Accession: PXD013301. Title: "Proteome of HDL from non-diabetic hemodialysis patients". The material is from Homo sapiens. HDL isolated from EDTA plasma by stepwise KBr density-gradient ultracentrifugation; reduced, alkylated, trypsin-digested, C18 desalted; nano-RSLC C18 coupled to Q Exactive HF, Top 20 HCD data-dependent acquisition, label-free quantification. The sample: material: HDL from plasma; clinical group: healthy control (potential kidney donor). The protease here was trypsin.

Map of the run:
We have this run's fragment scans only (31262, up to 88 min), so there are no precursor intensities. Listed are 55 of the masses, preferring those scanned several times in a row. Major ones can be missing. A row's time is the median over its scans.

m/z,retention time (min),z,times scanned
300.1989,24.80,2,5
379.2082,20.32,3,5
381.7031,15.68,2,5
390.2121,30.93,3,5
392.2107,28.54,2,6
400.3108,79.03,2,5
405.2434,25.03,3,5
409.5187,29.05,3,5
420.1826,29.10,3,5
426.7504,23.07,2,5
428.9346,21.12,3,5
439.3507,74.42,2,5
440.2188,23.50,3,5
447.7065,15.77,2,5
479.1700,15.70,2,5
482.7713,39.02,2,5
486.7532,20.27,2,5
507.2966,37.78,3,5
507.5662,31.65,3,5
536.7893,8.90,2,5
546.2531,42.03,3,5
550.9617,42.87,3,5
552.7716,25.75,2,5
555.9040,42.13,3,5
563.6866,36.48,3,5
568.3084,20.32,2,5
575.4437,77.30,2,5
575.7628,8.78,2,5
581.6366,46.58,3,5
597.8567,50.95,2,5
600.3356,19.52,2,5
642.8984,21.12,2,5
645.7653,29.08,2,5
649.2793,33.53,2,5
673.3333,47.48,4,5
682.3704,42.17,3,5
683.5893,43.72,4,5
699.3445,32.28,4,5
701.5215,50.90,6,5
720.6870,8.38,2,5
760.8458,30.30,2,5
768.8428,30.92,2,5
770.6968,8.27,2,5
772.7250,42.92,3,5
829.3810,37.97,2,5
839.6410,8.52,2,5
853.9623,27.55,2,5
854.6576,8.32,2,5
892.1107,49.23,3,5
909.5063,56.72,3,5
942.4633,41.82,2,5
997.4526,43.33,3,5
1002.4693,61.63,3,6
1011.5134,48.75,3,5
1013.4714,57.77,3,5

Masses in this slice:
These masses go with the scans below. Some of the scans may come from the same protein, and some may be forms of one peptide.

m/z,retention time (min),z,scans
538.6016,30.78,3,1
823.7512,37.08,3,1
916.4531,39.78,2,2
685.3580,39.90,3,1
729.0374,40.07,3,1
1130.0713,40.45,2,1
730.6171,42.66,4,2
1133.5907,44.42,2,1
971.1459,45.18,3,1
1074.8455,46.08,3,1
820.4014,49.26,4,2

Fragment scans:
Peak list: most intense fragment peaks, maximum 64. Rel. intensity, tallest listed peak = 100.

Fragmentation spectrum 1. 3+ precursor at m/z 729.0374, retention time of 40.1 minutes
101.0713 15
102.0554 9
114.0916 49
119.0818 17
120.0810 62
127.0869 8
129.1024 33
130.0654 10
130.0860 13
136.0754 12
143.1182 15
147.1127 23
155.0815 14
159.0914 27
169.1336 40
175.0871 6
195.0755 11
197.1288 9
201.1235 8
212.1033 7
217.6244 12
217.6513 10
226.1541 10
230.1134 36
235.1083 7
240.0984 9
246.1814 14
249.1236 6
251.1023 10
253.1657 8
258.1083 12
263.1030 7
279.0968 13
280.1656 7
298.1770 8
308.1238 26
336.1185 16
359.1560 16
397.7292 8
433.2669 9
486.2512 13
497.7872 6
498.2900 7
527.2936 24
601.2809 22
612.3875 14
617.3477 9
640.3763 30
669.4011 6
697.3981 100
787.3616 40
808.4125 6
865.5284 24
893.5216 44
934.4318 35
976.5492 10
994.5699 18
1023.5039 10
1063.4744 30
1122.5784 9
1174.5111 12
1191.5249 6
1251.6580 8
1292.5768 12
Marked peaks: 147.1127 [y1 +K]; 486.2512 [y4 +N[-17.0265]LE]; 601.2809 [y5 +D]; 787.3616 [y6 +W]; 934.4318 [y7 +F]; 1063.4744 [y8 +E]; 1191.5249 [y9 +Q]; 1292.5768 [y10 +T]; 527.2936 [b4]; 640.3763 [b5 +L]; 697.3981 [b6 +G]; 397.7292 [b7^2 +P]; 893.5216 [b8 +V]; 994.5699 [b9 +T]; 497.7872 [b9^2]; 1251.6580 [b11 +QE]; 129.1024 [y1-18]; 130.0860 [y1-17]; 1174.5111 [y9-17]; 253.1657 [b2-17]; 127.0869 [b2-17^2]; 976.5492 [b9-18]; 669.4011 [a6]; 865.5284 [a8]; 155.0815 [GP internal]; 169.1336 [PV-28 internal]; 197.1288 [PV internal]; 201.1235 [VT internal]; 212.1033 [TQ-18 internal]; 230.1134 [TQ internal]; 240.0984 [EQ-18 internal]; 258.1083 [EQ internal]; 280.1656 [PVT-18 internal]; 298.1770 [PVT internal]; 359.1560 [TQE internal]; 101.0713 [Q immonium]; 102.0554 [E immonium]; 120.0810 [F immonium]; 159.0914 [W immonium]; 498.2900 [b9^2+i]
Match: LREQLGPVTQEFWDN[-17.0265]LEK [70%]

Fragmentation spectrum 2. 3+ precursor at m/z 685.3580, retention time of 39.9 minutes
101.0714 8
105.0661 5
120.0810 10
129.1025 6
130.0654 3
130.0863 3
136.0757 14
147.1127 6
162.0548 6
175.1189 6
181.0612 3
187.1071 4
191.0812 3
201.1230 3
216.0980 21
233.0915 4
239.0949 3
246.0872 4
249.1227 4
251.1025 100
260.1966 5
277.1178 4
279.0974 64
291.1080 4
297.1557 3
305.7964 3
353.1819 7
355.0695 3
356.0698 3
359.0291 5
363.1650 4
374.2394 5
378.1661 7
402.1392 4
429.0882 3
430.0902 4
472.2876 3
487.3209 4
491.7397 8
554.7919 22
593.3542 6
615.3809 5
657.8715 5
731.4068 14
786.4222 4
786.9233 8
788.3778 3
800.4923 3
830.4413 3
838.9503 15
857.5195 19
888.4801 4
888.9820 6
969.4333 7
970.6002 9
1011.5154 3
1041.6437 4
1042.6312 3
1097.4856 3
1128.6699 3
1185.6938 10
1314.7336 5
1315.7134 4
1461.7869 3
Marked peaks: 147.1127 [y1 +K]; 260.1966 [y2 +L]; 374.2394 [y3 +N]; 487.3209 [y4 +L]; 615.3809 [y5 +Q]; 800.4923 [y6 +K[+57.0215]]; 857.5195 [y7 +G]; 970.6002 [y8 +L]; 1041.6437 [y9 +A]; 1128.6699 [y10 +S]; 1185.6938 [y11 +G]; 593.3542 [y11^2]; 1314.7336 [y12 +E]; 657.8715 [y12^2]; 731.4068 [y13^2 +F]; 838.9503 [y15^2 +SQ]; 888.4801 [y16^2 +V]; 279.0974 [b2 +DY]; 378.1661 [b3 +V]; 129.1025 [y1-18]; 130.0863 [y1-17]; 786.4222 [y14-18^2]; 786.9233 [y14-17^2]; 830.4413 [y15-17^2]; 251.1025 [a2]; 187.1071 [VS internal]; 216.0980 [SQ internal]; 249.1227 [FE-28 internal]; 277.1178 [FE internal]; 363.1650 [SQF internal]; 101.0714 [Q immonium]; 120.0810 [F immonium]; 136.0757 [Y immonium]; 888.9820 [y16^2+i]
Match: DYVSQFEGSALGK[+57.0215]QLNLK [90%]

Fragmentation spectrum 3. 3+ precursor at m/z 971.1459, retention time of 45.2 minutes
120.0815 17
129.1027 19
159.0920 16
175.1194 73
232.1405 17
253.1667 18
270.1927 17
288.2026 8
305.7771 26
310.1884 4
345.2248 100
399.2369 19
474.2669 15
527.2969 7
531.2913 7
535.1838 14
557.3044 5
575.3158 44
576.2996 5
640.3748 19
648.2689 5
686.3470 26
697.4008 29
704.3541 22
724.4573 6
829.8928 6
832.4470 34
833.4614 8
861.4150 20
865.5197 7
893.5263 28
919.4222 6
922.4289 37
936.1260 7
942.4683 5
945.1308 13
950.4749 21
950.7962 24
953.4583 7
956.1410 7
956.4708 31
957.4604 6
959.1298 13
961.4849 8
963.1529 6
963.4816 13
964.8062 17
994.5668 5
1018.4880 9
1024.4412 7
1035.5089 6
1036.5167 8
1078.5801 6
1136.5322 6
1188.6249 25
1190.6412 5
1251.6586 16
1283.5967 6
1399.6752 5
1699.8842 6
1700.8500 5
Marked peaks: 175.1194 [y1 +R]; 288.2026 [y2 +L]; 345.2248 [y3 +G]; 474.2669 [y4 +E]; 575.3158 [y5 +T]; 704.3541 [y6 +E]; 832.4470 [y7 +K]; 961.4849 [y8 +E]; 1188.6249 [y10 +NL]; 1136.5322 [y19^2]; 1399.6752 [y23^2]; 270.1927 [b2 +LR]; 399.2369 [b3 +E]; 527.2969 [b4 +Q]; 640.3748 [b5 +L]; 697.4008 [b6 +G]; 893.5263 [b8 +PV]; 994.5668 [b9 +T]; 1251.6586 [b11 +QE]; 919.4222 [b15^2]; 557.3044 [y5-18]; 686.3470 [y6-18]; 253.1667 [b2-17]; 120.0815 [F immonium]; 159.0920 [W immonium]
Match: LREQLGPVTQEFWDNLEKETEGLR, carrying an aluminium ion in place of three protons (+23.958 Da) at an undetermined site [90%]

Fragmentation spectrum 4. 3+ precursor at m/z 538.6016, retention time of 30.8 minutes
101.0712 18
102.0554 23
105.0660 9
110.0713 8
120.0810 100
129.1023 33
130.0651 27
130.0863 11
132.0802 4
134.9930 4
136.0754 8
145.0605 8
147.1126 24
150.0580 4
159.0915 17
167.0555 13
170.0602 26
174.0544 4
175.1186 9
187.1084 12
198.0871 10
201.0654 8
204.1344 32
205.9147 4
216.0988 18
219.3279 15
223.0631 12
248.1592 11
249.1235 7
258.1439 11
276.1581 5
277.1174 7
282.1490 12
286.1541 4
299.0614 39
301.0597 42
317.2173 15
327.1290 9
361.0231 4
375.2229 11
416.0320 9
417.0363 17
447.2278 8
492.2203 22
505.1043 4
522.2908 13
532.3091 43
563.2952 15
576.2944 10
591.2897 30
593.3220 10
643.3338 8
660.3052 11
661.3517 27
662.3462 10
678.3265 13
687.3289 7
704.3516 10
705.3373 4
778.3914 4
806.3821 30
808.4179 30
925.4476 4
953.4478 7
Marked peaks: 147.1126 [y1 +K]; 204.1344 [y2 +G]; 317.2173 [y3 +L]; 532.3091 [y6 +GSA]; 661.3517 [y7 +E]; 808.4179 [y8 +F]; 492.2203 [b4]; 591.2897 [b5 +V]; 678.3265 [b6 +S]; 806.3821 [b7 +Q]; 953.4478 [b8 +F]; 129.1023 [y1-18]; 130.0863 [y1-17]; 187.1084 [y2-17]; 258.1439 [y6-17^2]; 660.3052 [b6-18]; 563.2952 [a5]; 925.4476 [a8]; 145.0605 [GS internal]; 198.0871 [SQ-18 internal]; 216.0988 [SQ internal]; 249.1235 [FE-28 internal]; 277.1174 [FE internal]; 101.0712 [Q immonium]; 102.0554 [E immonium]; 120.0810 [F immonium]; 136.0754 [Y immonium]
Match: GRDYVSQFEGSALGK [99%]

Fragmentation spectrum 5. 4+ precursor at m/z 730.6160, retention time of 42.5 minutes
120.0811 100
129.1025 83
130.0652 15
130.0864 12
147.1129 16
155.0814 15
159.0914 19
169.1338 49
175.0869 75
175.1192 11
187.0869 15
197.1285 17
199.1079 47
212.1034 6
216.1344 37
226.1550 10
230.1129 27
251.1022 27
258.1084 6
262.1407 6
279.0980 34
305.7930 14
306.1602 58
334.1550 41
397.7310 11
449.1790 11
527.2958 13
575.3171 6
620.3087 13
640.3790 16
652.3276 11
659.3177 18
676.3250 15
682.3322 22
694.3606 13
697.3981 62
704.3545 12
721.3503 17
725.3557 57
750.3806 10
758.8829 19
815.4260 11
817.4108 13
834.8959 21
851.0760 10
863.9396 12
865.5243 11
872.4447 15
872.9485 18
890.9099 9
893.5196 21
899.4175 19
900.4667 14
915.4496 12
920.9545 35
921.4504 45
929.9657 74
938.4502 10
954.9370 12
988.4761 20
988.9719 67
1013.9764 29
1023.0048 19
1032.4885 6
Marked peaks: 175.1192 [y1 +R]; 575.3171 [y5]; 704.3545 [y6 +E]; 652.3276 [y11^2]; 834.8959 [y13^2 +FW[+31.9898]]; 899.4175 [y14^2 +E]; 1013.9764 [y16^2 +TQ]; 676.3250 [y16^3]; 527.2958 [b4]; 640.3790 [b5 +L]; 697.3981 [b6 +G]; 397.7310 [b7^2 +P]; 893.5196 [b8 +V]; 815.4260 [y7-17]; 890.9099 [y14-17^2]; 954.9370 [y15-17^2]; 865.5243 [a8]; 120.0811 [F immonium]; 159.0914 [W immonium]
Match: LREQLGPVTQEFW[+31.9898]DNLEKETEGLR [40%]

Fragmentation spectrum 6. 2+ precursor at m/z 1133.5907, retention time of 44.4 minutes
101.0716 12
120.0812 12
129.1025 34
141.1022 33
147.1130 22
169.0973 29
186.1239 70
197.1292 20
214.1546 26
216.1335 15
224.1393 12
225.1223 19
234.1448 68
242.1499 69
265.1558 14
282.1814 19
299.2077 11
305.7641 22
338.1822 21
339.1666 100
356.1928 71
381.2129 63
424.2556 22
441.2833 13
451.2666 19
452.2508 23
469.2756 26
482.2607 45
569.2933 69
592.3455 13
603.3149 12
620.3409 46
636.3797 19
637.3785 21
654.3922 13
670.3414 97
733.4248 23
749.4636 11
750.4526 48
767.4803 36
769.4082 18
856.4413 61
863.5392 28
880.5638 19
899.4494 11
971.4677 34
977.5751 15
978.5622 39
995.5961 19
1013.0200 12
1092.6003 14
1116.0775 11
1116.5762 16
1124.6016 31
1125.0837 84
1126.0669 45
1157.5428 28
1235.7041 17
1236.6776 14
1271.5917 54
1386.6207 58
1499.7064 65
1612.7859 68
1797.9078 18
Marked peaks: 147.1130 [y1 +K]; 234.1448 [y2 +S]; 381.2129 [y3 +F]; 482.2607 [y4 +T]; 569.2933 [y5 +S]; 670.3414 [y6 +T]; 769.4082 [y7 +V]; 856.4413 [y8 +S]; 971.4677 [y9 +D]; 1157.5428 [y10 +W]; 1271.5917 [y11 +N]; 1386.6207 [y12 +D]; 1499.7064 [y13 +L]; 1612.7859 [y14 +L]; 1797.9078 [y15 +K[+57.0215]]; 899.4494 [y15^2]; 1013.0200 [y17^2 +NL]; 242.1499 [b2 +QL]; 356.1928 [b3 +N]; 469.2756 [b4 +L]; 654.3922 [b5 +K[+57.0215]]; 767.4803 [b6 +L]; 880.5638 [b7 +L]; 995.5961 [b8 +D]; 129.1025 [y1-18]; 216.1335 [y2-18]; 224.1393 [b2-18]; 225.1223 [b2-17]; 338.1822 [b3-18]; 339.1666 [b3-17]; 451.2666 [b4-18]; 452.2508 [b4-17]; 636.3797 [b5-18]; 749.4636 [b6-18]; 750.4526 [b6-17]; 863.5392 [b7-17]; 977.5751 [b8-18]; 978.5622 [b8-17]; 1092.6003 [b9-17]; 101.0716 [a1]; 214.1546 [a2]; 441.2833 [a4]; 1125.0837 [precursor-17^2]; 299.2077 [LK[+57.0215] internal]; 120.0812 [F immonium]
Match: QLNLK[+57.0215]LLDNWDSVTSTFSK [90%]

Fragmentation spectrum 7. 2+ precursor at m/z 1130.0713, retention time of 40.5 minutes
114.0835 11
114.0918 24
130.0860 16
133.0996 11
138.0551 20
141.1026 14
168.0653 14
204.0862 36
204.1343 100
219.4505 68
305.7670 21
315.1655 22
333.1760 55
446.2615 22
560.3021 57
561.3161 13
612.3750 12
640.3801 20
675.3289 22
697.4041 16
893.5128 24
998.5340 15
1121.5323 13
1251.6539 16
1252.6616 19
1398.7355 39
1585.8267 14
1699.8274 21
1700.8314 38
Marked peaks: 204.1343 [y1 +K[+57.0215]]; 333.1760 [y2 +E]; 446.2615 [y3 +L]; 560.3021 [y4 +N]; 675.3289 [y5 +D]; 640.3801 [b5]; 697.4041 [b6 +G]; 893.5128 [b8 +PV]; 1251.6539 [b11 +TQE]; 1398.7355 [b12 +F]; 1699.8274 [b14 +WD]; 315.1655 [y2-18]; 1252.6616 [b11+i]; 1700.8314 [b14+i]
Match: LREQLGPVTQEFWDNLEK[+57.0215] [50%]; or LREQLGPVTQEFWDNLE[+57.0215]K [25%]

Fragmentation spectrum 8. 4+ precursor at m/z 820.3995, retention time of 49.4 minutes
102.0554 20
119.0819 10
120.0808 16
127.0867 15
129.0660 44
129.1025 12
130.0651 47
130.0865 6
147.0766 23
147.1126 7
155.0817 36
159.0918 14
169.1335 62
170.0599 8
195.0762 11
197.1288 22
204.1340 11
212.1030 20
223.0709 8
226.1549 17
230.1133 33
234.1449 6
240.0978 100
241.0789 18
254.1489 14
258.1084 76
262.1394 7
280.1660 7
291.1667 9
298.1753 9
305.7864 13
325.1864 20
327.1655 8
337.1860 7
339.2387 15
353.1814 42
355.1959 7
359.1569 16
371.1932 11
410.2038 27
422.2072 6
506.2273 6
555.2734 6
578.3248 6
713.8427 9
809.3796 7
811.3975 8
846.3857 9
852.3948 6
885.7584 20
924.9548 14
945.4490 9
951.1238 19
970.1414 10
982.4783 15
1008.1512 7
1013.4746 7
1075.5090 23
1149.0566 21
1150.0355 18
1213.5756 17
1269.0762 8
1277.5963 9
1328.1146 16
Marked peaks: 147.1126 [y1 +K]; 234.1449 [y2 +S]; 422.2072 [y3 +M[+57.0215]]; 811.3975 [y13^2]; 924.9548 [y15^2 +NL]; 1075.5090 [y17^2 +WD]; 1149.0566 [y18^2 +F]; 1213.5756 [y19^2 +E]; 809.3796 [y19^3]; 1277.5963 [y20^2 +Q]; 1328.1146 [y21^2 +T]; 885.7584 [y21^3]; 951.1238 [y23^3 +PV]; 970.1414 [y24^3 +G]; 258.1084 [b2 +EQ]; 371.1932 [b3 +L]; 982.4783 [b9]; 129.1025 [y1-18]; 130.0865 [y1-17]; 1269.0762 [y20-17^2]; 240.0978 [b2-18]; 241.0789 [b2-17]; 353.1814 [b3-18]; 410.2038 [b4-18]; 1013.4746 [b17-18^2]; 102.0554 [a1]; 230.1133 [a2]; 127.0867 [GP-28 internal]; 155.0817 [GP internal]; 169.1335 [PV-28 internal]; 197.1288 [PV internal]; 254.1489 [GPV internal]; 280.1660 [PVT-18 internal]; 298.1753 [PVT internal]; 355.1959 [GPVT internal]; 359.1569 [TQE internal]; 506.2273 [TQEF internal]; 555.2734 [PVTQE internal]; 120.0808 [F immonium]; 159.0918 [W immonium]
Match: EQLGPVTQEFWDNLEKETEGLRQEM[+57.0215]SK [20%]; or EQLGPVTQEFWDNLEK[+57.0215]ETEGLRQEMSK [15%]; or EQLGPVTQEFWDNLEKETEGLRQE[+57.0215]MSK [10%]; or EQLGPVTQEFWDNLEKETE[+57.0215]GLRQEMSK [10%]

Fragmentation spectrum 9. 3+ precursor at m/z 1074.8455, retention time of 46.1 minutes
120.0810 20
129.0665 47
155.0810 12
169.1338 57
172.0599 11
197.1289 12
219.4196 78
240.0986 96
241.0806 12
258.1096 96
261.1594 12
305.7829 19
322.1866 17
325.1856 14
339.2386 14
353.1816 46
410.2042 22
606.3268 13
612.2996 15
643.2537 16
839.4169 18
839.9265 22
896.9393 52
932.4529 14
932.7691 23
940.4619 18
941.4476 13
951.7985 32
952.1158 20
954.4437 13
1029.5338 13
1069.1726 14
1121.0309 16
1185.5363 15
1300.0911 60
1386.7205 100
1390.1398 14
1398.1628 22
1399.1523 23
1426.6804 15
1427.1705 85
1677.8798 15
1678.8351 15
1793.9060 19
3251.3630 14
Marked peaks: 1678.8351 [y14]; 839.9265 [y14^2]; 896.9393 [y15^2 +N]; 954.4437 [y16^2 +D]; 1121.0309 [y18^2 +FW]; 1185.5363 [y19^2 +E]; 1300.0911 [y21^2 +TQ]; 1398.1628 [y23^2 +PV]; 1426.6804 [y24^2 +G]; 258.1096 [b2 +EQ]; 932.4529 [y8-17]; 240.0986 [b2-18]; 241.0806 [b2-17]; 353.1816 [b3-18]; 410.2042 [b4-18]; 606.3268 [b6-18]; 1069.1726 [precursor-17^3]; 155.0810 [GP internal]; 169.1338 [PV-28 internal]; 197.1289 [PV internal]; 120.0810 [F immonium]
Match: EQLGPVTQEFWDNLEKETEGLRQ[+0.9840]EMSK [60%]; or EQLGPVTQEFWDN[+0.9840]LEKETEGLRQEMSK [20%]

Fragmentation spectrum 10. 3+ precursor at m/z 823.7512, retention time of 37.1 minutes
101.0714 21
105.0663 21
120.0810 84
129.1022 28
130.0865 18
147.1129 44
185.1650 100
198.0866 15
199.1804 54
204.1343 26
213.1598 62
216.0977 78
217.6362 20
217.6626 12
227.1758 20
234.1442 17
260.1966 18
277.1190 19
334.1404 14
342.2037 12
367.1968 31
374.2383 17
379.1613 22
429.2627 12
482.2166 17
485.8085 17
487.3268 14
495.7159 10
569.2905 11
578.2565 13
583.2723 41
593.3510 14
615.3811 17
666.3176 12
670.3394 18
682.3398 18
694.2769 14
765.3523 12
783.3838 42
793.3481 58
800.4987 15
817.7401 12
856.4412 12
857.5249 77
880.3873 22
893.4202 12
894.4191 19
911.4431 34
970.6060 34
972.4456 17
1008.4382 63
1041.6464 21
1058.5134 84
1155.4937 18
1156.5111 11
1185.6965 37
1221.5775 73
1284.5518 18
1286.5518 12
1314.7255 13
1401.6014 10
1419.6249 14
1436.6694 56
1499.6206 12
Compared with scan 2, this peptide measures about 415.18 Da heavier. The peaks in common include scan 2's y5, y6, y7, y8, y9, y11, y11^2 and y12. Moved by the same mass: scan 2's b2 to 694.2769 (b6 here), b3 to 793.3481 (b7 here).
Marked peaks: 147.1129 [y1 +K]; 260.1966 [y2 +L]; 374.2383 [y3 +N]; 487.3268 [y4 +L]; 615.3811 [y5 +Q]; 800.4987 [y6 +K[+57.0215]]; 857.5249 [y7 +G]; 429.2627 [y7^2]; 970.6060 [y8 +L]; 485.8085 [y8^2]; 1041.6464 [y9 +A]; 1185.6965 [y11 +GS]; 593.3510 [y11^2]; 1314.7255 [y12 +E]; 694.2769 [b6]; 793.3481 [b7 +V]; 880.3873 [b8 +S]; 1008.4382 [b9 +Q]; 1155.4937 [b10 +F]; 578.2565 [b10^2]; 1284.5518 [b11 +E]; 1499.6206 [b14 +GSA]; 129.1022 [y1-18]; 130.0865 [y1-17]; 495.7159 [b9-18^2]; 765.3523 [a7]; 817.7401 [precursor-18^3]; 198.0866 [GSA-18 internal]; 216.0977 [GSA internal]; 334.1404 [FEG internal]; 101.0714 [Q immonium]; 120.0810 [F immonium]
Match: DSGRDYVSQFEGSALGK[+57.0215]QLNLK [90%]

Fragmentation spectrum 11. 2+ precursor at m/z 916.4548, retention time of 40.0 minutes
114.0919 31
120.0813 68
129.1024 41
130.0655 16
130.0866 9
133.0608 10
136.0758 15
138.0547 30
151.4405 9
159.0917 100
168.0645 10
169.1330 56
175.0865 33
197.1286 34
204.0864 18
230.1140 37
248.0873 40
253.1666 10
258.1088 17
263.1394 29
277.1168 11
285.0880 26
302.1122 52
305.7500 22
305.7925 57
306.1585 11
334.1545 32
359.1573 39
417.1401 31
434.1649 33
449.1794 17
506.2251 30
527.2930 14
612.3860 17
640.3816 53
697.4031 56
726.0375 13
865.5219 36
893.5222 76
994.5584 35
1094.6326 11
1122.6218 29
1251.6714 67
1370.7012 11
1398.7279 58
Relative to scan 3, the neutral mass is about 1079.52 Da lighter. The peaks in common include that scan's b4, b5, b6, b8, b9 and b11.
Marked peaks: 133.0608 [y1 +N]; 248.0873 [y2 +D]; 434.1649 [y3 +W]; 527.2930 [b4]; 640.3816 [b5 +L]; 697.4031 [b6 +G]; 893.5222 [b8 +PV]; 994.5584 [b9 +T]; 1122.6218 [b10 +Q]; 1251.6714 [b11 +E]; 1398.7279 [b12 +F]; 417.1401 [y3-17]; 253.1666 [b2-17]; 612.3860 [a5]; 865.5219 [a8]; 1094.6326 [a10]; 169.1330 [PV-28 internal]; 197.1286 [PV internal]; 230.1140 [TQ internal]; 258.1088 [EQ internal]; 277.1168 [EF internal]; 302.1122 [WD internal]; 306.1585 [FW-28 internal]; 334.1545 [FW internal]; 359.1573 [TQE internal]; 449.1794 [FWD internal]; 506.2251 [TQEF internal]; 120.0813 [F immonium]; 159.0917 [W immonium]
Match: LREQLGPVTQEFWDN [99%]

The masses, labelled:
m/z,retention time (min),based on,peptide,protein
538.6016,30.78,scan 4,GRDYVSQFEGSALGK,APOA1
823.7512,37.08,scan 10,DSGRDYVSQFEGSALGK[+57.0215]QLNLK,APOA1
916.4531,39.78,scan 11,LREQLGPVTQEFWDN,APOA1
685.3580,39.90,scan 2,DYVSQFEGSALGK[+57.0215]QLNLK,APOA1
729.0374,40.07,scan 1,LREQLGPVTQEFWDN[-17.0265]LEK (uncertain),"APOA1, if the peptide is right"
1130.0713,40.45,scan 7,LREQLGPVTQEFWDNLEK[+57.0215] (only a guess),"APOA1, if the peptide is right"
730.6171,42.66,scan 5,LREQLGPVTQEFW[+31.9898]DNLEKETEGLR (only a guess),"APOA1, if the peptide is right"
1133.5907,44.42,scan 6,QLNLK[+57.0215]LLDNWDSVTSTFSK,APOA1
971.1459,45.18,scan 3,LREQLGPVTQEFWDNLEKETEGLR with an aluminium ion in place of three protons (+23.958 Da) (unlocalised),APOA1
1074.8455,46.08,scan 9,EQLGPVTQEFWDNLEKETEGLRQ[+0.9840]EMSK (uncertain),"APOA1, if the peptide is right"
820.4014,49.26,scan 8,EQLGPVTQEFWDNLEKETEGLRQEM[+57.0215]SK (only a guess),"APOA1, if the peptide is right"

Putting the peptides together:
- Scans 2, 3, 4, 6, 10 and 11: 6 peptides of Apolipoprotein A-I (APOA1, P02647). These scans cover residues 48-107 of its 267 residues. Scans 1, 5, 7, 8 and 9 may belong here too.